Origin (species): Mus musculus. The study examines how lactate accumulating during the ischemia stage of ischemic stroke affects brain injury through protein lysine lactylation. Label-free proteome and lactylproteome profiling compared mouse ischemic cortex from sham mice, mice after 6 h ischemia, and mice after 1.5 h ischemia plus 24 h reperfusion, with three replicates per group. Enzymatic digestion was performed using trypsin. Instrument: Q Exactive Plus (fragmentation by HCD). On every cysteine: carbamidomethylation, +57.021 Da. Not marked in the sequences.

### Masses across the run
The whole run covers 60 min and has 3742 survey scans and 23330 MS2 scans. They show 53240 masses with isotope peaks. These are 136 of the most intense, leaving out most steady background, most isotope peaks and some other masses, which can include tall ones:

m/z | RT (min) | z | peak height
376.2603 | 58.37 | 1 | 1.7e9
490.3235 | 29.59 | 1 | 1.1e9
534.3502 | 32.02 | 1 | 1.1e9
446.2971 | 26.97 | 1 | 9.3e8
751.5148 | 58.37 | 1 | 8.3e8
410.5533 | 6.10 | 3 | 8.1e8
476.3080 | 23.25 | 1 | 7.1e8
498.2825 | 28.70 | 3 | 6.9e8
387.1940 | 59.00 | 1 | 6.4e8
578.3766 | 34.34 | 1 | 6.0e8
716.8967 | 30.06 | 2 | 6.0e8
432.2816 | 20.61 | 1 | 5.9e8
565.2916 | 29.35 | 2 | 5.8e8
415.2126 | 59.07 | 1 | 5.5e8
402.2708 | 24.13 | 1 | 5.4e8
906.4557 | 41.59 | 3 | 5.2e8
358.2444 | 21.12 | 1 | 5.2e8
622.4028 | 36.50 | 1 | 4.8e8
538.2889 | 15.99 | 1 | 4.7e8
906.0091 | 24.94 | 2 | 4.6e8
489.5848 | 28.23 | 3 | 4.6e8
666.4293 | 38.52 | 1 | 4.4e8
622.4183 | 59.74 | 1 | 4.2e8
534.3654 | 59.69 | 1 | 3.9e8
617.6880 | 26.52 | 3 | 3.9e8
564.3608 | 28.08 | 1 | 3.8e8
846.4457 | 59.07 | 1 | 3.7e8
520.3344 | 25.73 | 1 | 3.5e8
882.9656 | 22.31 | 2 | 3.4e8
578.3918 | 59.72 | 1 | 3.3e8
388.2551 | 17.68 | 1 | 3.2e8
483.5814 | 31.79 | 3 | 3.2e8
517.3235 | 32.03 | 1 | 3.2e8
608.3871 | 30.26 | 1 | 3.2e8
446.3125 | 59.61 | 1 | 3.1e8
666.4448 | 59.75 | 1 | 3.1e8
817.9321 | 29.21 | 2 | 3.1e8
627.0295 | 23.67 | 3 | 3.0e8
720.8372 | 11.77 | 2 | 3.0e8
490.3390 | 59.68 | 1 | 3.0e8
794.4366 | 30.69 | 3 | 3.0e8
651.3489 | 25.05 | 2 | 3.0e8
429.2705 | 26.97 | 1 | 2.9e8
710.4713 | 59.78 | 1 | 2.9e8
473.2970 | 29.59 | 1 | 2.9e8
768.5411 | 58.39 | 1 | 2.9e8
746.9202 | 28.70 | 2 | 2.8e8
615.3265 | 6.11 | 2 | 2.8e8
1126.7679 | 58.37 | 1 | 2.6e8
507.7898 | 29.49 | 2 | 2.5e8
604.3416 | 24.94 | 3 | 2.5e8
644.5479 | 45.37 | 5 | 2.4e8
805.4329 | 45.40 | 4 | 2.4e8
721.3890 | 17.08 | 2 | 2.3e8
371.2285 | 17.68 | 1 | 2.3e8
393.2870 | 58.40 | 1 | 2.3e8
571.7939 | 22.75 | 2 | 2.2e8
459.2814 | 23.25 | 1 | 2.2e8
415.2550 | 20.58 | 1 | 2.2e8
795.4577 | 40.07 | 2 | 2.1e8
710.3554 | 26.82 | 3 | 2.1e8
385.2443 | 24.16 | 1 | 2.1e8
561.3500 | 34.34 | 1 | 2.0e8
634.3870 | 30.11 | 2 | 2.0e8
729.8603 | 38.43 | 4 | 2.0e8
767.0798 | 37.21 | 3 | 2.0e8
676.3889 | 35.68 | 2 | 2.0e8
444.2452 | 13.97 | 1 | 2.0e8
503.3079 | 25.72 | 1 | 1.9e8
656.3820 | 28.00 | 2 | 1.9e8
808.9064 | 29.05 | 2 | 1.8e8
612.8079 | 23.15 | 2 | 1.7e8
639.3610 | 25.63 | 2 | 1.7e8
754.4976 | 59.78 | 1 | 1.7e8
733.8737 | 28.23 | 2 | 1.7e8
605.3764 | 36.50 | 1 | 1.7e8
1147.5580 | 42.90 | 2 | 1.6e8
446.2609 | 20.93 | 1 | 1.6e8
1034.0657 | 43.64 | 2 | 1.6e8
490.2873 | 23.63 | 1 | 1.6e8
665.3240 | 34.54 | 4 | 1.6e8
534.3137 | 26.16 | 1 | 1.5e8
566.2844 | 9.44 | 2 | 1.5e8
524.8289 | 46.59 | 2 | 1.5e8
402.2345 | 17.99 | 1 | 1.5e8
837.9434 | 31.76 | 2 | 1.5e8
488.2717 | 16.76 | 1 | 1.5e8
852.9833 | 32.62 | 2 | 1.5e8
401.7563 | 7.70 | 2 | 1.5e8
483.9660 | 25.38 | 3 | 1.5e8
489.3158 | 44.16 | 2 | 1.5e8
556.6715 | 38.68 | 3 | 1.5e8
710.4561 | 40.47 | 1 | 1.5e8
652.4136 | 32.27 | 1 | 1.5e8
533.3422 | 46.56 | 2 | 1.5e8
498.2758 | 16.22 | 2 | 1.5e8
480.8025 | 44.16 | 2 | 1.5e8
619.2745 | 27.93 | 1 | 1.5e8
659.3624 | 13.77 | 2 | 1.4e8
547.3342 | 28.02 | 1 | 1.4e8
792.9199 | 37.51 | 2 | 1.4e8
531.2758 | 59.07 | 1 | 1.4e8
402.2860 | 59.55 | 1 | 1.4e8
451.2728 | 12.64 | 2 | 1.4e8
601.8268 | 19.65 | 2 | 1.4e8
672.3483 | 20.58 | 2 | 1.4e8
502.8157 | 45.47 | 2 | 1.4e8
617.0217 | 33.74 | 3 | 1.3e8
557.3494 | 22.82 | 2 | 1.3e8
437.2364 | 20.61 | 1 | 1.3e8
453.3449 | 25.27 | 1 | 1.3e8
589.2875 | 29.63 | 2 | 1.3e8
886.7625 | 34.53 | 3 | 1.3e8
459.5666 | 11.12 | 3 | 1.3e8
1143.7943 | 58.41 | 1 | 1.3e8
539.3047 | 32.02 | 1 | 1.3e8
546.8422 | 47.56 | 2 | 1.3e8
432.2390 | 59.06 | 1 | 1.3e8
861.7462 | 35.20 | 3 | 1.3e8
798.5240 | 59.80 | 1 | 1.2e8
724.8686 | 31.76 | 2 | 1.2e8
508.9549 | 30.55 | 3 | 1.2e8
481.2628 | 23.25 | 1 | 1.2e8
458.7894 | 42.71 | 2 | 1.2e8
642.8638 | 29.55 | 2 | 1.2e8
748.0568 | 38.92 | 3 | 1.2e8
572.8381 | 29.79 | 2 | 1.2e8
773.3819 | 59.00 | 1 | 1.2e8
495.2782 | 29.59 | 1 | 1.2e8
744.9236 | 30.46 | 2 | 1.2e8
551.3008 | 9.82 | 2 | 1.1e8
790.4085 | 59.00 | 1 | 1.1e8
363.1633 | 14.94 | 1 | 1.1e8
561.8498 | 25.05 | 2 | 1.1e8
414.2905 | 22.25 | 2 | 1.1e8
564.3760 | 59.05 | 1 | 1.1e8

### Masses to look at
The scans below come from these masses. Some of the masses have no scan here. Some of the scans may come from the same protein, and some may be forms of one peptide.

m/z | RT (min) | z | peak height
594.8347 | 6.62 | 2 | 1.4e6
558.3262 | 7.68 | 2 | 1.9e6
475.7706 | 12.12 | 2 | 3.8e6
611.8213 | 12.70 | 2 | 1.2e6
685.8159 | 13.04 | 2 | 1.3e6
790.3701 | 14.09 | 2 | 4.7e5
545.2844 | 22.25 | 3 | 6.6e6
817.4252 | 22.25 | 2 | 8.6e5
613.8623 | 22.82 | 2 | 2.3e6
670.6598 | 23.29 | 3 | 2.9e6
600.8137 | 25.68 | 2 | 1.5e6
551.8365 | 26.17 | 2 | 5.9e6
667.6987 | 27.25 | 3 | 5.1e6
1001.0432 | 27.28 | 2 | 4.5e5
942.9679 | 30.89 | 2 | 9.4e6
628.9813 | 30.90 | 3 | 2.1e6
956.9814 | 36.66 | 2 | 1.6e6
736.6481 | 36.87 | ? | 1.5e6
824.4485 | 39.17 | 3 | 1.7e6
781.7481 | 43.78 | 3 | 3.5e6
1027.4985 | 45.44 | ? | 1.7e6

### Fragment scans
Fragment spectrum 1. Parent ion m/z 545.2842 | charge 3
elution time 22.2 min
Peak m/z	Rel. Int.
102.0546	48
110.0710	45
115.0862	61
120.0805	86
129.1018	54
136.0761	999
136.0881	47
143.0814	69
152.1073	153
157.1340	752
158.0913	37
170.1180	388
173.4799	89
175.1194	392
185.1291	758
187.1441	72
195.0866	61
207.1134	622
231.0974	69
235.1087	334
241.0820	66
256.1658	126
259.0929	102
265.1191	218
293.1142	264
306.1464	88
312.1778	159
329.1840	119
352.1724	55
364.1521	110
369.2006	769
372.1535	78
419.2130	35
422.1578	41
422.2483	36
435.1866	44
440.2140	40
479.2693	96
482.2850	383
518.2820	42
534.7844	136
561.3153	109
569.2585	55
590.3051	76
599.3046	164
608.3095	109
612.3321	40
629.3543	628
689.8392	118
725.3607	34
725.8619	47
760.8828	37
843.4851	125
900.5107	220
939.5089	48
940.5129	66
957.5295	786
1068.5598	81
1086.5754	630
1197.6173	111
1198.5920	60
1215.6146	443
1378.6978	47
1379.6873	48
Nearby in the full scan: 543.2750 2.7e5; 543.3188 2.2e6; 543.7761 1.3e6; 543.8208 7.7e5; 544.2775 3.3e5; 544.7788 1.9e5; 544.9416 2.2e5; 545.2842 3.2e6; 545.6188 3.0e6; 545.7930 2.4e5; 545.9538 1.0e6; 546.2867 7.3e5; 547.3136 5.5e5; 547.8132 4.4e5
Top hit: IAAYEEGGK(hib)FIGHR [0.90]
From: 1-phosphatidylinositol 4,5-bisphosphate phosphodiesterase beta-1 (Plcb1, Q9Z1B3)
What each peak is:
136.0761	imm(Y)
957.5295	y8+
369.2006	y3+
185.1291	b2+
157.1340	a2+
1086.5754	y9+
629.3543	y5+
207.1134	int AY-CO
1215.6146	y10+
175.1194	y1+
482.2850	y4+
235.1087	int AY
293.1142	int YE
900.5107	y7+
265.1191	int YE-CO
599.3046	y10-H2O++
312.1778	y2+
534.7844	y9-H2O++
256.1658	b3+
843.4851	y6+
329.1840	int GGK(hib)
689.8392	y11++
1197.6173	y10-H2O+
364.1521	int AYE
608.3095	y10++
259.0929	int EE
479.2693	y8++
306.1464	int AAY
120.0805	imm(F)
1068.5598	y9-H2O+
143.0814	int AA
231.0974	int EE-CO
241.0820	int EE-H2O
940.5129	y8-NH3+
195.0866	int GH
115.0862	int AA-CO
1198.5920	y10-NH3+
352.1724	y3-NH3+
102.0546	imm(E)
725.8619	y12++ iso1
110.0710	imm(H)
435.1866	int AAYE
422.1578	int YEE
612.3321	y5-NH3+
158.0913	y1-NH3+
760.8828	y13++
422.2483	y6++
725.3607	y12++

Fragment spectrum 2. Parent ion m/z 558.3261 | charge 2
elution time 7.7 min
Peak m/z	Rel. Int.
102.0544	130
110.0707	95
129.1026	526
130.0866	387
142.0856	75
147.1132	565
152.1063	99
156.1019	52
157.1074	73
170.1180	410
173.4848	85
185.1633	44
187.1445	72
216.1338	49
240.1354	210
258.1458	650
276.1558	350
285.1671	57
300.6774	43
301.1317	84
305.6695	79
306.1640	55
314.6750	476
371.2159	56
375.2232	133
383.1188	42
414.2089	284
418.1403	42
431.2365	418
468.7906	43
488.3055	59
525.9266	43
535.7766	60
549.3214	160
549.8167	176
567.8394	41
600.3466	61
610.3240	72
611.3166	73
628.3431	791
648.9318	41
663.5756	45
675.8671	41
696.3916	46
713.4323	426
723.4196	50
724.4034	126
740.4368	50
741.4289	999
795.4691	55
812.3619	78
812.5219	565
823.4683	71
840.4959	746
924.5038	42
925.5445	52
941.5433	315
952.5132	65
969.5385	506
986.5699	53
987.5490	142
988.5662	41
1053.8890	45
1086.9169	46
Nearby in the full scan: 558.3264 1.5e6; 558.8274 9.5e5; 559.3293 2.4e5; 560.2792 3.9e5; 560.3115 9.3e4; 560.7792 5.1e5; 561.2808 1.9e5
Top hit: RQEK(hib)LVEK [0.90]
From: 1-phosphatidylinositol 4,5-bisphosphate phosphodiesterase beta-1 (Plcb1, Q9Z1B3)
What each peak is:
741.4289	b5+
628.3431	b4+
840.4959	b6+
258.1458	y2-H2O+
147.1132	y1+
129.1026	y1-H2O+
969.5385	b7+
314.6750	b4++
713.4323	a5+
130.0866	y1-NH3+
276.1558	y2+
941.5433	a7+
414.2089	b3+
549.8167	parent-NH3++
549.3214	parent-H2O++
375.2232	y3+
102.0544	imm(E)
724.4034	b5-NH3+
305.6695	b4-H2O++
611.3166	b4-NH3+
823.4683	b6-NH3+
952.5132	b7-NH3+
600.3466	a4+
488.3055	y4+
285.1671	b2+
371.2159	b5++
306.1640	b4-NH3++
723.4196	b5-H2O+

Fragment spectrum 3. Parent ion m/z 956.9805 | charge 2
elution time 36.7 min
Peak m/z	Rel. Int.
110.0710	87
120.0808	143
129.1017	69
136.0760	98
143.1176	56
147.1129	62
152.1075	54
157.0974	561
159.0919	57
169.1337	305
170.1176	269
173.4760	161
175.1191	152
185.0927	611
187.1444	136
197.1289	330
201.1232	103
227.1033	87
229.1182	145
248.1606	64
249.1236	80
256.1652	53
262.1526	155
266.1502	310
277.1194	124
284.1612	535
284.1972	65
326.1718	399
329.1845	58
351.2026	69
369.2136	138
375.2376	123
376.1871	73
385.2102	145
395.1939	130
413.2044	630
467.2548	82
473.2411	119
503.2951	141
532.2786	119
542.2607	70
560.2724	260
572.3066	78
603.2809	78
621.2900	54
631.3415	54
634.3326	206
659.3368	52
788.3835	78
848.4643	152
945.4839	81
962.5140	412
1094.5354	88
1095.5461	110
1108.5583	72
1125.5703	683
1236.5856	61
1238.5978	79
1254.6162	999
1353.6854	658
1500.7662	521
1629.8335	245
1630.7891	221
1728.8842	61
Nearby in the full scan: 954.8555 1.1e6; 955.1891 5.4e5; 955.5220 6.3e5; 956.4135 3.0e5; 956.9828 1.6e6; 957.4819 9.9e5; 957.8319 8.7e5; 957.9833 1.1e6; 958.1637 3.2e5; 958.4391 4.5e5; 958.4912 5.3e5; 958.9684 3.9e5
Top hit: SPVEFVEYNK(hib)MQLSR [0.90]
From: 1-phosphatidylinositol 4,5-bisphosphate phosphodiesterase beta-1 (Plcb1, Q9Z1B3)
What each peak is:
1254.6162	y9+
1125.5703	y8+
1353.6854	y10+
413.2044	b4+
185.0927	b2+
157.0974	a2+
284.1612	b3+
1500.7662	y11+
962.5140	y7+
326.1718	int PVE
197.1289	int PV
266.1502	b3-H2O+
169.1337	int PV-CO
560.2724	b5+
634.3326	y5+
262.1526	y2+
848.4643	y6+
175.1191	y1+
385.2102	a4+
229.1182	int VE
120.0808	imm(F)
503.2951	y4+
395.1939	b4-H2O+
277.1194	int EF
375.2376	y3+
532.2786	a5+
473.2411	y7-NH3++
201.1232	int LS
136.0760	imm(Y)
945.4839	y7-NH3+
249.1236	int EF-CO
788.3835	b7+
572.3066	int PVEFV
376.1871	int VEF
1108.5583	y8-NH3+
542.2607	b5-H2O+
1728.8842	y13+
329.1845	int NK(hib)
621.2900	int EYNK(hib)
256.1652	a3+
659.3368	b6+

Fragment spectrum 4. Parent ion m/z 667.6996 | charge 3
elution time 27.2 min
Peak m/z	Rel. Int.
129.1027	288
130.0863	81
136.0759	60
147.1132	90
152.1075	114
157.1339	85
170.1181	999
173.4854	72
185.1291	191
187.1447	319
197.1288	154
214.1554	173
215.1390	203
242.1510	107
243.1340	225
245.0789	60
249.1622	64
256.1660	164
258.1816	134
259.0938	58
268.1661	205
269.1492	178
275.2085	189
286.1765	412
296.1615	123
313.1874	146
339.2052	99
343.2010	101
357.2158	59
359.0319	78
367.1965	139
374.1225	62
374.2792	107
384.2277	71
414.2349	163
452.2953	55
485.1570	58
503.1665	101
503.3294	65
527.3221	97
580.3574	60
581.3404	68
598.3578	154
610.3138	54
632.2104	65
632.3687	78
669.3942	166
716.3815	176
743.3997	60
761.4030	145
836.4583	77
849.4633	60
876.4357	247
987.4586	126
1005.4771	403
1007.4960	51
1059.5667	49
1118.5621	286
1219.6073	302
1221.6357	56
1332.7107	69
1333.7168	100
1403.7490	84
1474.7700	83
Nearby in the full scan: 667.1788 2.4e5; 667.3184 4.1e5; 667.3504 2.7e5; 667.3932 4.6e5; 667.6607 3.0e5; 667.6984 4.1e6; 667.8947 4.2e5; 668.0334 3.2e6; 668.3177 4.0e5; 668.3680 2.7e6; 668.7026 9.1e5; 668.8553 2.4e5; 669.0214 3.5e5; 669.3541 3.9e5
Top hit: AK(hib)QLAALTLEDEEEVKK [0.90]
From: 1-phosphatidylinositol 4,5-bisphosphate phosphodiesterase beta-1 (Plcb1, Q9Z1B3)
What each peak is:
286.1765	b2+
1005.4771	y8+
187.1447	int LT-CO
1219.6073	y10+
129.1027	y1-H2O+
1118.5621	y9+
876.4357	y7+
243.1340	int LE
268.1661	b2-H2O+
215.1390	int LT
185.1291	int LA
275.2085	y2+
269.1492	b2-NH3+
214.1554	int QL-CO
669.3942	b6+
256.1660	int LAA
414.2349	b3+
598.3578	b5+
197.1288	int LT-H2O
313.1874	int QLA
761.4030	y6+
258.1816	a2+
987.4586	y8-H2O+
374.2792	y3+
242.1510	int QL
503.1665	int EDEE
343.2010	int K(hib)Q
1333.7168	y11+ iso1
339.2052	int EVK-H2O
527.3221	b4+
147.1132	y1+
157.1339	int LA-CO
1403.7490	y12+
1474.7700	y13+
130.0863	y1-NH3+
632.3687	y5+
384.2277	int QLAA
1332.7107	y11+
581.3404	b5-NH3+
374.1225	int EDE
849.4633	y15-H2O++
743.3997	y6-H2O+
245.0789	int ED
357.2158	int EVK
259.0938	int EE
610.3138	y10++

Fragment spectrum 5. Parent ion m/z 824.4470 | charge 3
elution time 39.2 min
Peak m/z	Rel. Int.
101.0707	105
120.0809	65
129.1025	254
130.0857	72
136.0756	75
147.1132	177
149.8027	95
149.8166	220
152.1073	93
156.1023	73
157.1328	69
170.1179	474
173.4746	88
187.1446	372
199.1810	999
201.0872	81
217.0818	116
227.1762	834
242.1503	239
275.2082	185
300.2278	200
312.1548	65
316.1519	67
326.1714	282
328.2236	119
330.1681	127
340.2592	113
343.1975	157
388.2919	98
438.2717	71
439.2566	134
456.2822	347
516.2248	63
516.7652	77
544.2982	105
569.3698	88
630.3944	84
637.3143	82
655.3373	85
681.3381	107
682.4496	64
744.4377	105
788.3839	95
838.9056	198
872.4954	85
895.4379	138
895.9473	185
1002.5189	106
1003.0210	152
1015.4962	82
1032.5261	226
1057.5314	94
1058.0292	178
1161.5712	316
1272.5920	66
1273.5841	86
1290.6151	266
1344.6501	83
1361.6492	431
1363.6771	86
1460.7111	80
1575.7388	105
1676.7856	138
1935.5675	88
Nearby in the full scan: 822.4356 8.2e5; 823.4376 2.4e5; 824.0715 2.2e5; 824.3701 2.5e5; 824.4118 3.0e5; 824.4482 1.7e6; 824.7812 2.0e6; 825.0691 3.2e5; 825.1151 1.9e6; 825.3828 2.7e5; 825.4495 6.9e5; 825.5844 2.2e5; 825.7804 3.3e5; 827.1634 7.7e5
Top hit: LLIQK(hib)LTDVAEECQNNQLKK [0.90]
From: 1-phosphatidylinositol 4,5-bisphosphate phosphodiesterase beta-1 (Plcb1, Q9Z1B3)
What each peak is:
199.1810	a2+
227.1762	b2+
1361.6492	y11+
456.2822	int IQK(hib)
1161.5712	y9+
1290.6151	y10+
129.1025	y1-H2O+
242.1503	int IQ
1032.5261	y8+
300.2278	int K(hib)L-CO
838.9056	y14++
895.9473	y15++ iso1
275.2082	y2+
1058.0292	y17-NH3++
147.1132	y1+
343.1975	int QK(hib)
1003.0210	y16++ iso1
895.4379	y15++
1676.7856	y14+
330.1681	int LTD
328.2236	int K(hib)L
217.0818	int TD
340.2592	b3+
681.3381	y11++
1002.5189	y16++
101.0707	imm(Q)
744.4377	y6+
544.2982	int K(hib)LTD
1575.7388	y13+
388.2919	y3+
788.3839	y13++
1057.5314	y17-H2O++
569.3698	int LIQK(hib)
1273.5841	y10-NH3+
872.4954	y7+
630.3944	y5+
1015.4962	y8-NH3+
201.0872	int AE
1460.7111	y12+
516.7652	y8++
130.0857	y1-NH3+
316.1519	int TDV
1272.5920	y10-H2O+
312.1548	int LTD-H2O
682.4496	b5+

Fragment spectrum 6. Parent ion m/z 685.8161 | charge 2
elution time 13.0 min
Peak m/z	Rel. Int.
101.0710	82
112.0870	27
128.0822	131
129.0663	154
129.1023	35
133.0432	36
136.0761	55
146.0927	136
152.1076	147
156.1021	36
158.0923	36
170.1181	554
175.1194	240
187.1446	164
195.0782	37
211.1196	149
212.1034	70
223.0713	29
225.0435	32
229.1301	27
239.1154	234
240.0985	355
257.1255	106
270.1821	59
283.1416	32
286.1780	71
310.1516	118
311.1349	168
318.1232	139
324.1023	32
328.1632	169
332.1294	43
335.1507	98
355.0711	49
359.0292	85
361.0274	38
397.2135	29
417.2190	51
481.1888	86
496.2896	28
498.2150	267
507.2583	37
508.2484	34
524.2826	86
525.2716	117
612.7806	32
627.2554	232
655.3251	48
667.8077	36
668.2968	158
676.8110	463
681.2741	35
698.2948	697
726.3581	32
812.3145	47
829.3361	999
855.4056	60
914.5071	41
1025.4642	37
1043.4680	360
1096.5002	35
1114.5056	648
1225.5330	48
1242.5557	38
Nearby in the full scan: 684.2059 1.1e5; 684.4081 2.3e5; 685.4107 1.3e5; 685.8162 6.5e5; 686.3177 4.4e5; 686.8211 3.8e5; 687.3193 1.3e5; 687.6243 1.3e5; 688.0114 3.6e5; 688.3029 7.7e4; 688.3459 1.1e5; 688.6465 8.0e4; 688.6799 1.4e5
Top hit: QQAK(hib)MAEYCR [0.90]
From: 1-phosphatidylinositol 4,5-bisphosphate phosphodiesterase beta-1 (Plcb1, Q9Z1B3) (or a close relative)
What each peak is:
829.3361	y6+
698.2948	y5+
1114.5056	y8+
676.8110	parent-H2O++
1043.4680	y7+
240.0985	b2-NH3+
498.2150	y3+
175.1194	y1+
239.1154	b2-H2O+
627.2554	y4+
328.1632	b3+
311.1349	b3-NH3+
318.1232	y2-NH3+
310.1516	b3-H2O+
525.2716	b4-NH3+
257.1255	b2+
335.1507	y2+
481.1888	y3-NH3+
524.2826	b4-H2O+
101.0710	a1+
286.1780	int AK(hib)
855.4056	b7-H2O+
136.0761	imm(Y)
417.2190	int AK(hib)M
655.3251	b5-H2O+
1225.5330	y9-NH3+
812.3145	y6-NH3+
332.1294	int MAE
1242.5557	y9+
1025.4642	y7-H2O+
133.0432	imm(C(cam))
158.0923	y1-NH3+
1096.5002	y8-H2O+
681.2741	y5-NH3+
726.3581	b6-H2O+
324.1023	int YC
612.7806	y9-H2O++
112.0870	imm(R-NH3)
229.1301	a2+

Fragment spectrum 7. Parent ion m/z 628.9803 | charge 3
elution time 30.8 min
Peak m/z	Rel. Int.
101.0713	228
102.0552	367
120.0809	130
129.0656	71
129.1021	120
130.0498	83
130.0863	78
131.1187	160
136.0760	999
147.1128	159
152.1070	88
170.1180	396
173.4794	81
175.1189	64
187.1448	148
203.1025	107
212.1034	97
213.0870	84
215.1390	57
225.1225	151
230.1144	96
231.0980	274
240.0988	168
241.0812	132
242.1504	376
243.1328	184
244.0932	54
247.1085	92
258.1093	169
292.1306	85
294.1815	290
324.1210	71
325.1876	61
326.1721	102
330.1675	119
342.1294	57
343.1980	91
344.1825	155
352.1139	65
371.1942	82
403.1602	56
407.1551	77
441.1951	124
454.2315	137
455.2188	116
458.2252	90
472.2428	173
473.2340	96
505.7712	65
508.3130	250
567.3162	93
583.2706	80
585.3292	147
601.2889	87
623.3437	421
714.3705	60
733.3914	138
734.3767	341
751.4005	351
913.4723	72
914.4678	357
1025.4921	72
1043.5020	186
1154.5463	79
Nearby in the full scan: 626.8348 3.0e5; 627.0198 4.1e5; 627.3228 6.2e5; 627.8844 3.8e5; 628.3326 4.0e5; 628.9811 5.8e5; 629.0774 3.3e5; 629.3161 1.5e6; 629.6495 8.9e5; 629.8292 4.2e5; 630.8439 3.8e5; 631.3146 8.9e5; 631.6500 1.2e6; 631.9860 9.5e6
Top hit: LQTELEQEYQDK(hib)FK [0.90]
From: 1-phosphatidylinositol 4,5-bisphosphate phosphodiesterase beta-1 (Plcb1, Q9Z1B3)
What each peak is:
136.0760	imm(Y)
623.3437	y4+
242.1504	b2+
102.0552	imm(E)
914.4678	y6+
751.4005	y5+
734.3767	y5-NH3+
294.1815	y2+
231.0980	int TE
508.3130	y3+
101.0713	imm(Q)
1043.5020	y7+
243.1328	int EL
472.2428	b4+
258.1093	int EQ
240.0988	int EQ-H2O
147.1128	y1+
344.1825	int TEL
225.1225	b2-NH3+
585.3292	b5+
733.3914	y5-H2O+
454.2315	b4-H2O+
120.0809	imm(F)
129.1021	y1-H2O+
330.1675	int DK(hib)
455.2188	b4-NH3+
203.1025	int TE-CO
326.1721	b3-NH3+
212.1034	int QT-H2O
230.1144	int QT
567.3162	b5-H2O+
343.1980	b3+
458.2252	int QDK(hib)
292.1306	int YQ
213.0870	int TE-H2O
371.1942	int LEQ
1154.5463	y8-NH3+
130.0863	y1-NH3+
407.1551	int YQD
1025.4921	y7-H2O+
325.1876	b3-H2O+
714.3705	b6+
215.1390	int EL-CO
244.0932	int QD

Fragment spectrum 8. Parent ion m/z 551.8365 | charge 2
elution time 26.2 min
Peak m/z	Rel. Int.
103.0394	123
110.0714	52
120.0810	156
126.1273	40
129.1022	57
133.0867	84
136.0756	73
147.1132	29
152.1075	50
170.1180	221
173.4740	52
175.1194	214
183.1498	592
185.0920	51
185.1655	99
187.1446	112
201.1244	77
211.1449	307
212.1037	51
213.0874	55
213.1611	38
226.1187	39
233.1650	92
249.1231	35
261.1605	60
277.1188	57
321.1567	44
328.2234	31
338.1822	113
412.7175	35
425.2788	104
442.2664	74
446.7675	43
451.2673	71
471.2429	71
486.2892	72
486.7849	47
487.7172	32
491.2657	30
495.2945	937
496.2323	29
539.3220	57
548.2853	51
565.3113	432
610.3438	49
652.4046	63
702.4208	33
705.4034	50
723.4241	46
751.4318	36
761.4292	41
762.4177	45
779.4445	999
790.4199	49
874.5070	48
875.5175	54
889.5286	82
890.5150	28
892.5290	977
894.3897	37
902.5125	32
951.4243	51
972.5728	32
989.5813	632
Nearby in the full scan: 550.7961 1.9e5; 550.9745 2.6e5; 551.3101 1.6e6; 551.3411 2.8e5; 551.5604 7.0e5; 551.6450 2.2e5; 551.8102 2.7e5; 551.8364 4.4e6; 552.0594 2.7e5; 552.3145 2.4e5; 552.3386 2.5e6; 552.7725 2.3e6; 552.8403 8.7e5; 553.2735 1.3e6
Top hit: IPLK(hib)NIYR [0.90]
From: 1-phosphatidylinositol 4,5-bisphosphate phosphodiesterase beta-1 (Plcb1, Q9Z1B3)
What each peak is:
779.4445	y5+
892.5290	y6+
495.2945	y7++
989.5813	y7+
183.1498	a2+
565.3113	y4+
211.1449	b2+
175.1194	y1+
338.1822	y2+
425.2788	int PLK(hib)
442.2664	int LK(hib)N
136.0756	imm(Y)
451.2673	y3+
652.4046	b5+
539.3220	int PLK(hib)N
548.2853	y4-NH3+
486.7849	y7-NH3++
762.4177	y5-NH3+
321.1567	y2-NH3+
446.7675	y6++
328.2234	int LK(hib)

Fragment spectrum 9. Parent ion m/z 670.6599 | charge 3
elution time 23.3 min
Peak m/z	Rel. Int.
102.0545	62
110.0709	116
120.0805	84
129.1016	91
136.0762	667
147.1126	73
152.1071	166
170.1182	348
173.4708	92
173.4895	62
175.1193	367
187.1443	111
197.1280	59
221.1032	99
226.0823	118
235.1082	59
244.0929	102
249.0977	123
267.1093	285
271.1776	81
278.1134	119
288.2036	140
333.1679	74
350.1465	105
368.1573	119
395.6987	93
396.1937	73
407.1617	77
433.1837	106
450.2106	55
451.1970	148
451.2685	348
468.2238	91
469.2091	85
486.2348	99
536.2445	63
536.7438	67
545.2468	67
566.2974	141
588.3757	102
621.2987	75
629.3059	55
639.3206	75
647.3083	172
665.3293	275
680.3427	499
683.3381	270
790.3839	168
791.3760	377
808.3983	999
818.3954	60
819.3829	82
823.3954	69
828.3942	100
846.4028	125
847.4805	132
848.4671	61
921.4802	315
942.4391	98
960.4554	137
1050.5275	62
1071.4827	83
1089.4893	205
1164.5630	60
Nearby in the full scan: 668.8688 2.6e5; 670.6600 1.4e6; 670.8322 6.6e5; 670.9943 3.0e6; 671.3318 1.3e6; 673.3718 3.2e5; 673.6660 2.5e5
Top hit: EHTTK(hib)YNEIQNDYLR [0.90]
From: 1-phosphatidylinositol 4,5-bisphosphate phosphodiesterase beta-1 (Plcb1, Q9Z1B3)
What each peak is:
808.3983	y6+
136.0762	imm(Y)
680.3427	y5+
791.3760	y6-NH3+
175.1193	y1+
451.2685	y3+
921.4802	y7+
267.1093	b2+
665.3293	b5-H2O+
683.3381	b5+
1089.4893	b8+
790.3839	y6-H2O+
451.1970	b4-H2O+
566.2974	y4+
288.2036	y2+
960.4554	b7+
846.4028	b6+
249.0977	b2-H2O+
368.1573	b3+
278.1134	int YN
226.0823	int NE-H2O
110.0709	imm(H)
350.1465	b3-H2O+
244.0929	int NE
828.3942	b6-H2O+
942.4391	b7-H2O+
395.6987	y6-H2O++
469.2091	b4+
1071.4827	b8-H2O+
271.1776	y2-NH3+
333.1679	b5-H2O++
396.1937	y6-NH3++
536.7438	b8-H2O++ iso1
545.2468	b8++
536.2445	b8-H2O++
102.0545	a1+
1050.5275	y8+
1164.5630	y9+
235.1082	b4++

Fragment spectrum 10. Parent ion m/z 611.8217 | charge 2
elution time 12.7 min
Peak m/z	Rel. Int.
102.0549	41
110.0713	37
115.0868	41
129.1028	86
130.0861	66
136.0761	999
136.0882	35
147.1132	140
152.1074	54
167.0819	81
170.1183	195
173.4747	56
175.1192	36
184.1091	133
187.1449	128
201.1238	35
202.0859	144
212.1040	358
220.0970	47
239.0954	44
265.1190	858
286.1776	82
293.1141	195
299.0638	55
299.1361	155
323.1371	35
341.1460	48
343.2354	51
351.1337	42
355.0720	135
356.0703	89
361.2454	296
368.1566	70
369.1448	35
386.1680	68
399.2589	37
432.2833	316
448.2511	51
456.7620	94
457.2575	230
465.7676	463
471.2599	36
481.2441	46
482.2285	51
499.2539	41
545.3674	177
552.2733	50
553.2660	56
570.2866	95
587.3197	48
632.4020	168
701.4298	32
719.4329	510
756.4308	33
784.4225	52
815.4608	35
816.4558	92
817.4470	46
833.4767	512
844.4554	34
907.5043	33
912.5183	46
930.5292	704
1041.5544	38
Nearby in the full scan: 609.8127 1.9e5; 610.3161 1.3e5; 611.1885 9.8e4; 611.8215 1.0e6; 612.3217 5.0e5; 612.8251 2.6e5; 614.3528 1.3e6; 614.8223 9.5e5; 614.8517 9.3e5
Top hit: YEPNSSLAK(hib)K [0.90]
From: 1-phosphatidylinositol 4,5-bisphosphate phosphodiesterase beta-1 (Plcb1, Q9Z1B3)
What each peak is:
136.0761	imm(Y)
265.1190	a2+
930.5292	y8+
833.4767	y7+
719.4329	y6+
465.7676	y8++
212.1040	int PN
432.2833	y3+
361.2454	y2+
457.2575	y8-NH3++
293.1141	b2+
545.3674	y4+
632.4020	y5+
299.1361	int PNS
147.1132	y1+
184.1091	int PN-CO
570.2866	int PNSSLA
456.7620	y8-H2O++
816.4558	y7-NH3+
129.1028	y1-H2O+
286.1776	int AK(hib)
386.1680	int PNSS
130.0861	y1-NH3+
343.2354	y2-H2O+
341.1460	int EPN
912.5183	y8-H2O+
102.0549	imm(E)
499.2539	int PNSSL
1041.5544	y9-H2O+
399.2589	int LAK(hib)
201.1238	int SL
815.4608	y7-H2O+
323.1371	int EPN-H2O

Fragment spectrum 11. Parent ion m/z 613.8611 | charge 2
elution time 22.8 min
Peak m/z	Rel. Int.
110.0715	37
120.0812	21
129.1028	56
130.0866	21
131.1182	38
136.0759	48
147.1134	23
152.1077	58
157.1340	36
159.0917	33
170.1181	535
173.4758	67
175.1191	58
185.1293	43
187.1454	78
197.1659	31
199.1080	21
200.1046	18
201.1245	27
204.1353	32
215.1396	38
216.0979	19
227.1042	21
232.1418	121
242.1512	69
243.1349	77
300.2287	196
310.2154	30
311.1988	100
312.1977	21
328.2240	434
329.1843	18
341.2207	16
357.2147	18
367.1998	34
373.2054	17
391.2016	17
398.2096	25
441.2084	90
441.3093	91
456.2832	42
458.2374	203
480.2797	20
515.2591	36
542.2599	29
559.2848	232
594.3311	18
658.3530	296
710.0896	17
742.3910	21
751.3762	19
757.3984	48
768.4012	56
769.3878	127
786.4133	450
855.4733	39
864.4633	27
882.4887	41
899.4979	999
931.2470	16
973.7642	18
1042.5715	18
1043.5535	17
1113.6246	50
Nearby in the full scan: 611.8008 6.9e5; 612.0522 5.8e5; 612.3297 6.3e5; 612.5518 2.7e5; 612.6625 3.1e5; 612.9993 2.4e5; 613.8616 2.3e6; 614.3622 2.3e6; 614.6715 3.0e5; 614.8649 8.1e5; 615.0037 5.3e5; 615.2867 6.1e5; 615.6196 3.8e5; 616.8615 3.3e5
Top hit: LK(hib)LQVTPEGR [0.90]
From: 1-phosphatidylinositol 4,5-bisphosphate phosphodiesterase beta-1 (Plcb1, Q9Z1B3)
What each peak is:
899.4979	y8+
786.4133	y7+
328.2240	b2+
658.3530	y6+
559.2848	y5+
458.2374	y4+
300.2287	a2+
769.3878	y7-NH3+
232.1418	y2+
311.1988	b2-NH3+
441.3093	b3+
441.2084	y4-NH3+
242.1512	int LQ
175.1191	y1+
768.4012	y7-H2O+
1113.6246	y9+
456.2832	int K(hib)LQ
310.2154	b2-H2O+
542.2599	y5-NH3+
201.1245	int VT
227.1042	int PE
199.1080	int TP
329.1843	int QVT
341.2207	int LQV

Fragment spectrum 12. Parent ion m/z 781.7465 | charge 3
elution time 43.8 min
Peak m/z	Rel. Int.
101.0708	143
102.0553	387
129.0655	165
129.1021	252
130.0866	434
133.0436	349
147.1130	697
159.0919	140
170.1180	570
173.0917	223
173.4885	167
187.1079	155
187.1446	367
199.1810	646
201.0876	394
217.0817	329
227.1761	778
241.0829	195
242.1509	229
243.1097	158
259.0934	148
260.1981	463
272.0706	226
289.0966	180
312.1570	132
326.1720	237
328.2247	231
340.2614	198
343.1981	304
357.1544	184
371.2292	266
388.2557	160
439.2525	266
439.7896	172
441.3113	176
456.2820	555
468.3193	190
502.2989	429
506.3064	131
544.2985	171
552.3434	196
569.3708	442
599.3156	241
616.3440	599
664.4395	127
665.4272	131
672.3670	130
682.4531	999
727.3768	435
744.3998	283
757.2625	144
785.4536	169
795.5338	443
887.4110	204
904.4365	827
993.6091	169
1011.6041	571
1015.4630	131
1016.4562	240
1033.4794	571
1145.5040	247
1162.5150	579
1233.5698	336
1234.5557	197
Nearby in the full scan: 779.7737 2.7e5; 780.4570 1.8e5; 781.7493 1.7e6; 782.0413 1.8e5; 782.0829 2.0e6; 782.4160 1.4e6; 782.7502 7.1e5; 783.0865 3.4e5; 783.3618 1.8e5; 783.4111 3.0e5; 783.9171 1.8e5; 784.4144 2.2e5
Against scan 5, the neutral mass is about 128.10 Da lighter. Recurring here: scan 5's b2+, b3+, b5+ and y1+. Shifted by that mass: that scan's y3+ to 260.1981 (y2+ here), y5+ to 502.2989 (y4+ here), y6+ to 616.3440 (y5+ here), y7+ to 744.3998 (y6+ here), y8+ to 904.4365 (y7+ here).
Top hit: LLIQK(hib)LTDVAEECQNNQLK [0.90]
From: 1-phosphatidylinositol 4,5-bisphosphate phosphodiesterase beta-1 (Plcb1, Q9Z1B3)
What each peak is:
682.4531	b5+
904.4365	y7+
227.1761	b2+
147.1130	y1+
199.1810	a2+
616.3440	y5+
1162.5150	y9+
1033.4794	y8+
1011.6041	b8+
456.2820	int IQK(hib)
260.1981	y2+
795.5338	b6+
569.3708	int LIQK(hib)
727.3768	y6-NH3+
130.0866	y1-NH3+
502.2989	y4+
201.0876	int AE
102.0553	imm(E)
133.0436	imm(C(cam))
1233.5698	y10+
217.0817	int TD
343.1981	int QK(hib)
744.3998	y6+
371.2292	y3-NH3+
129.1021	y1-H2O+
1145.5040	y9-NH3+
599.3156	y5-NH3+
1016.4562	y8-NH3+
328.2247	int K(hib)L
242.1509	int IQ
173.0917	int AE-CO
887.4110	y7-NH3+
340.2614	b3+
241.0829	int EE-H2O
468.3193	b4+
357.1544	int QNN
289.0966	int CQ
439.7896	b7-H2O++
544.2985	int K(hib)LTD
993.6091	b8-H2O+
388.2557	y3+
243.1097	int QN
259.0934	int EE
101.0708	imm(Q)
665.4272	b5-NH3+
506.3064	b8++
1015.4630	y8-H2O+
664.4395	b5-H2O+

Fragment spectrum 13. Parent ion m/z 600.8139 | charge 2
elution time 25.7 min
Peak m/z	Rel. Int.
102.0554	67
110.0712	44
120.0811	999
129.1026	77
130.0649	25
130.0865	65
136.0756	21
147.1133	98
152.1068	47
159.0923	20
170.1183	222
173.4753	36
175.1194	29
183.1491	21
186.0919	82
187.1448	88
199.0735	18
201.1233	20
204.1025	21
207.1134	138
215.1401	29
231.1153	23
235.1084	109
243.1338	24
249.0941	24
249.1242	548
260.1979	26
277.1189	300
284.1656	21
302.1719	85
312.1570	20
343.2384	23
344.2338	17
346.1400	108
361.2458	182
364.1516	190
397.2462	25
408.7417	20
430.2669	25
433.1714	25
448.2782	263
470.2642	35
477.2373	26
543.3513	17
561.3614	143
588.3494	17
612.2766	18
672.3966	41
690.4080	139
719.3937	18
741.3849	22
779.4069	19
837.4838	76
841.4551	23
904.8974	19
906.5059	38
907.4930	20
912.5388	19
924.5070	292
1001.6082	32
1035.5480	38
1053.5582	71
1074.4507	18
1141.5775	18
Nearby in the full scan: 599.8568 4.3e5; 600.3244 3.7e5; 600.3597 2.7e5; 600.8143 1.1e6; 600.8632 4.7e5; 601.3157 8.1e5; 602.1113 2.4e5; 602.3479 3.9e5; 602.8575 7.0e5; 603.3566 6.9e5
Top hit: FESFEISK(hib)K [0.90]
From: 1-phosphatidylinositol 4,5-bisphosphate phosphodiesterase beta-1 (Plcb1, Q9Z1B3)
What each peak is:
120.0811	imm(F)
249.1242	a2+
277.1189	b2+
924.5070	y7+
448.2782	y3+
364.1516	b3+
361.2458	y2+
561.3614	y4+
690.4080	y5+
207.1134	int SF-CO
235.1084	int SF
346.1400	b3-H2O+
147.1133	y1+
302.1719	int SK(hib)
129.1026	y1-H2O+
1053.5582	y8+
102.0554	imm(E)
130.0865	y1-NH3+
672.3966	y5-H2O+
1035.5480	y8-H2O+
215.1401	int EI-CO
477.2373	int SFEI
430.2669	y3-H2O+
243.1338	int EI
201.1233	int IS
543.3513	y4-H2O+

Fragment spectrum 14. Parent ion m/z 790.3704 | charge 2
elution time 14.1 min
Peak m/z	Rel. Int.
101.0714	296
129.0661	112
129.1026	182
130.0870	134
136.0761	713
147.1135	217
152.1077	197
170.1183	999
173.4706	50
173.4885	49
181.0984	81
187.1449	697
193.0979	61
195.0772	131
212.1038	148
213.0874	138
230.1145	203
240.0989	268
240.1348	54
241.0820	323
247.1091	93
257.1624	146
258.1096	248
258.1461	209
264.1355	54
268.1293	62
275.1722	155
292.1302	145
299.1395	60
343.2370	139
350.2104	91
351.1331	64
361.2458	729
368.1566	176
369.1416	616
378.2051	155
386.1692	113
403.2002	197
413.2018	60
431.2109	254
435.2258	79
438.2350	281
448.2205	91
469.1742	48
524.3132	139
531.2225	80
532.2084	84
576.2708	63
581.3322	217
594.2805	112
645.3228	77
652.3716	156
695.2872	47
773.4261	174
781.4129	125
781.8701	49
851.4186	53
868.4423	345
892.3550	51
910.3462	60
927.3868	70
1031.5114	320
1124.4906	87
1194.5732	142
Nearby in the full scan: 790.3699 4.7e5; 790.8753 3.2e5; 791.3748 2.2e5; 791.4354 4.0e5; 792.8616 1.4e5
Top hit: QEQYYSEK(hib)YQK [0.90]
From: 1-phosphatidylinositol 4,5-bisphosphate phosphodiesterase beta-1 (Plcb1, Q9Z1B3)
What each peak is:
136.0761	imm(Y)
369.1416	b3-NH3+
868.4423	y6+
241.0820	b2-NH3+
1031.5114	y7+
101.0714	a1+
438.2350	y3+
240.0989	b2-H2O+
258.1096	b2+
147.1135	y1+
258.1461	y2-NH3+
230.1145	a2+
129.1026	y1-H2O+
368.1566	b3-H2O+
652.3716	y4+
378.2051	int K(hib)Y
275.1722	y2+
257.1624	y2-H2O+
292.1302	int QY
1194.5732	y8+
130.0870	y1-NH3+
781.4129	y5+
386.1692	b3+
594.2805	int YSEK(hib)
350.2104	int K(hib)Y-CO
1124.4906	b8-H2O+
532.2084	b4-NH3+
531.2225	b4-H2O+
264.1355	int QY-CO
851.4186	y6-NH3+

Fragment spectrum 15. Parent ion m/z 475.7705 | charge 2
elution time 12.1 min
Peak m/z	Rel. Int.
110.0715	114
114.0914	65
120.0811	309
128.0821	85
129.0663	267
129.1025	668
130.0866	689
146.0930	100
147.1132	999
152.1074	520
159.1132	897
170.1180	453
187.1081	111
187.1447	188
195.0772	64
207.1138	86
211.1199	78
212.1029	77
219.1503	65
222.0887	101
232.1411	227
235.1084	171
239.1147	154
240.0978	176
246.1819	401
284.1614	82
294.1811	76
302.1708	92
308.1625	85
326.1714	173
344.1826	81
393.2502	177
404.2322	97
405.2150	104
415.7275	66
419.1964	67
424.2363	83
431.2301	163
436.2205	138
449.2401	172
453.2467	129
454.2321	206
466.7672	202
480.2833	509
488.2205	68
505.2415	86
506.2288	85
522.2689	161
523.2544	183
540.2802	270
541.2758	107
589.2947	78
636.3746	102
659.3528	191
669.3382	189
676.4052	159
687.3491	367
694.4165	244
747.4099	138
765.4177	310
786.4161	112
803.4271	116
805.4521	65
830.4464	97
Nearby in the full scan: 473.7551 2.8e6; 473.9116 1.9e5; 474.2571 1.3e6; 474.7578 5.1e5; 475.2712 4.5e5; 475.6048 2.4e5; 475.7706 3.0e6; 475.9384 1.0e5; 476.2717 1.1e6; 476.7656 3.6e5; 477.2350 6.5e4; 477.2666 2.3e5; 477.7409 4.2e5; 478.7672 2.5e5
Top hit: QQK(hib)SFVK [0.90]
From: 1-phosphatidylinositol 4,5-bisphosphate phosphodiesterase beta-1 (Plcb1, Q9Z1B3)
What each peak is:
147.1132	y1+
130.0866	y1-NH3+
129.1025	y1-H2O+
480.2833	y4+
246.1819	y2+
687.3491	b5-H2O+
120.0811	imm(F)
540.2802	b4-H2O+
694.4165	y5+
454.2321	b3-NH3+
466.7672	parent-H2O++
393.2502	y3+
240.0978	b2-NH3+
449.2401	int K(hib)SF
235.1084	int SF
431.2301	int K(hib)SF-H2O
676.4052	y5-H2O+
239.1147	b2-H2O+
453.2467	b3-H2O+
786.4161	b6-H2O+
302.1708	int K(hib)S
207.1138	int SF-CO
284.1614	int K(hib)S-H2O
805.4521	y6-NH3+

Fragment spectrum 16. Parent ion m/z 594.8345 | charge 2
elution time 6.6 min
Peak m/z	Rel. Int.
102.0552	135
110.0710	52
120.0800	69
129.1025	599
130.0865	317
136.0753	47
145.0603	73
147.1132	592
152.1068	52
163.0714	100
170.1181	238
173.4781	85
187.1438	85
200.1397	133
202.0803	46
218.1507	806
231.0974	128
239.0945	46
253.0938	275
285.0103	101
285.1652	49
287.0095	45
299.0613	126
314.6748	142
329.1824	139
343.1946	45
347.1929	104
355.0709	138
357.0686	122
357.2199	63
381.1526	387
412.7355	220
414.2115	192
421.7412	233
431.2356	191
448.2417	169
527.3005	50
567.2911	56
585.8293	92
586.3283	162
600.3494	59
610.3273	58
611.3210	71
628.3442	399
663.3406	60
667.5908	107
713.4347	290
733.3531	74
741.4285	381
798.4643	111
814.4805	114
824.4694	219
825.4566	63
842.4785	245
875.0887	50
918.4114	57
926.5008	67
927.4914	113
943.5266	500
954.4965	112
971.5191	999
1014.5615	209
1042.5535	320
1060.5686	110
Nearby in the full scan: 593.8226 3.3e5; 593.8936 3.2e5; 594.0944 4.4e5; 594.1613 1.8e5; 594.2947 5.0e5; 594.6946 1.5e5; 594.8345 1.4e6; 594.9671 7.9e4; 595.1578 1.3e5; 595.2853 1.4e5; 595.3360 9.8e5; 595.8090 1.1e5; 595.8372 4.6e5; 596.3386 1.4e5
Top hit: RQEK(hib)ITEAK [0.90]
From: 1-phosphatidylinositol 4,5-bisphosphate phosphodiesterase beta-1 (Plcb1, Q9Z1B3)
What each peak is:
971.5191	b7+
218.1507	y2+
129.1025	y1-H2O+
147.1132	y1+
943.5266	a7+
628.3442	b4+
741.4285	b5+
1042.5535	b8+
130.0865	y1-NH3+
713.4347	a5+
842.4785	b6+
421.7412	b6++
412.7355	b6-H2O++
824.4694	b6-H2O+
1014.5615	a8+
414.2115	b3+
448.2417	y4+
314.6748	b4++
329.1824	y3-H2O+
102.0552	imm(E)
200.1397	y2-H2O+
231.0974	int TE
814.4805	a6+
954.4965	b7-NH3+
347.1929	y3+
585.8293	parent-H2O++
611.3210	b4-NH3+
825.4566	b6-NH3+
600.3494	a4+
610.3273	b4-H2O+
285.1652	b2+

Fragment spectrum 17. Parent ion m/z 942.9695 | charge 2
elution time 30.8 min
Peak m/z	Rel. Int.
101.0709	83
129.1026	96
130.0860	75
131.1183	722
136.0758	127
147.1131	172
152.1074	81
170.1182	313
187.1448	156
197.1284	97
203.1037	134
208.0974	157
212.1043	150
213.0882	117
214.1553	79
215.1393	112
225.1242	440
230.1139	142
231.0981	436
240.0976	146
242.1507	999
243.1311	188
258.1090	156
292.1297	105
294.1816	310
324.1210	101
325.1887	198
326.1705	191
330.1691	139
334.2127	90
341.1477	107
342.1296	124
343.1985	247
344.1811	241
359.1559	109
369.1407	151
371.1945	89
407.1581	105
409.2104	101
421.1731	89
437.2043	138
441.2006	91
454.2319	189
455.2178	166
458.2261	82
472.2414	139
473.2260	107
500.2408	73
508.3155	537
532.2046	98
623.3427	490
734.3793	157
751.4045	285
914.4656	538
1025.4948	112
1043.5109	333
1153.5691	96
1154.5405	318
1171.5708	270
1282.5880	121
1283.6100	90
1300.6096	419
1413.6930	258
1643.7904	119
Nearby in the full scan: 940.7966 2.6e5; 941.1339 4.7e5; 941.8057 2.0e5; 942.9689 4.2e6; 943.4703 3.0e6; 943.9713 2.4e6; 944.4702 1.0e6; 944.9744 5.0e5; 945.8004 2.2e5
Same neutral mass as scan 7, at another charge and at about the same time. Shared peaks include that scan's b4+, y1+, y2+, y3+, y4+, y5+, y6+ and y7+.
Top hit: LQTELEQEYQDK(hib)FK [0.90]
From: 1-phosphatidylinositol 4,5-bisphosphate phosphodiesterase beta-1 (Plcb1, Q9Z1B3)
What each peak is:
242.1507	b2+
914.4656	y6+
508.3155	y3+
623.3427	y4+
225.1242	b2-NH3+
231.0981	int TE
1300.6096	y9+
1043.5109	y7+
1154.5405	y8-NH3+
294.1816	y2+
751.4045	y5+
1171.5708	y8+
1413.6930	y10+
343.1985	b3+
344.1811	int TEL
325.1887	b3-H2O+
326.1705	b3-NH3+
454.2319	b4-H2O+
147.1131	y1+
455.2178	b4-NH3+
734.3793	y5-NH3+
258.1090	int EQ
212.1043	int QT-H2O
240.0976	int EQ-H2O
230.1139	int QT
330.1691	int DK(hib)
472.2414	b4+
203.1037	int TE-CO
136.0758	imm(Y)
1282.5880	y9-H2O+
1643.7904	y12+
213.0882	int TE-H2O
1025.4948	y7-H2O+
359.1559	int QTE
341.1477	int QTE-H2O
473.2260	int TELE
292.1297	int YQ
407.1581	int YQD
129.1026	y1-H2O+
371.1945	int LEQ
421.1731	int QEY
101.0709	imm(Q)
458.2261	int QDK(hib)
214.1553	a2+
130.0860	y1-NH3+
500.2408	int ELEQ

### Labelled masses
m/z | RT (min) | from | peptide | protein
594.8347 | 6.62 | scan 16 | RQEK(hib)ITEAK | Plcb1
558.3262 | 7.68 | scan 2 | RQEK(hib)LVEK | Plcb1
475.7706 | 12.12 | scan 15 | QQK(hib)SFVK | Plcb1
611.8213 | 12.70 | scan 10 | YEPNSSLAK(hib)K | Plcb1
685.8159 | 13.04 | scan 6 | QQAK(hib)MAEYCR | Plcb1 (or a close relative)
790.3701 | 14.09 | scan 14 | QEQYYSEK(hib)YQK | Plcb1
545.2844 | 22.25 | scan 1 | IAAYEEGGK(hib)FIGHR | Plcb1
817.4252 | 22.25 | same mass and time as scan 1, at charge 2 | IAAYEEGGK(hib)FIGHR | Plcb1
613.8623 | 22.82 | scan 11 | LK(hib)LQVTPEGR | Plcb1
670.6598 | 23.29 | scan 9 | EHTTK(hib)YNEIQNDYLR | Plcb1
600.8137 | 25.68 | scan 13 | FESFEISK(hib)K | Plcb1
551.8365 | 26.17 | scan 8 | IPLK(hib)NIYR | Plcb1
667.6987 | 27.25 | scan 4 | AK(hib)QLAALTLEDEEEVKK | Plcb1
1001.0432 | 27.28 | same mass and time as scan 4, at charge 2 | AK(hib)QLAALTLEDEEEVKK | Plcb1
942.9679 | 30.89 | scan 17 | LQTELEQEYQDK(hib)FK | Plcb1
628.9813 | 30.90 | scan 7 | LQTELEQEYQDK(hib)FK | Plcb1
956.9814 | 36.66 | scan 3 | SPVEFVEYNK(hib)MQLSR | Plcb1
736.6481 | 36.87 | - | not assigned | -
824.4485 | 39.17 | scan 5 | LLIQK(hib)LTDVAEECQNNQLKK | Plcb1
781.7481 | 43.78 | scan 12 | LLIQK(hib)LTDVAEECQNNQLK | Plcb1
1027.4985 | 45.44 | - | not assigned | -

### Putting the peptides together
- Scans 1, 2, 3, 4, 5, 6, 7, 8, 9, 10, 11, 12, 13, 14, 15, 16 and 17: 16 peptides of 1-phosphatidylinositol 4,5-bisphosphate phosphodiesterase beta-1 (Plcb1, Q9Z1B3). These scans cover residues 159-176, 278-287, 420-429, 552-560, 582-596, 747-760, 824-840, 915-921, 947-961, 1021-1031, 1037-1056, 1076-1084, 1120-1127 and 1142-1155 of its 1216 residues. 1 of the peptides could also come from a close relative.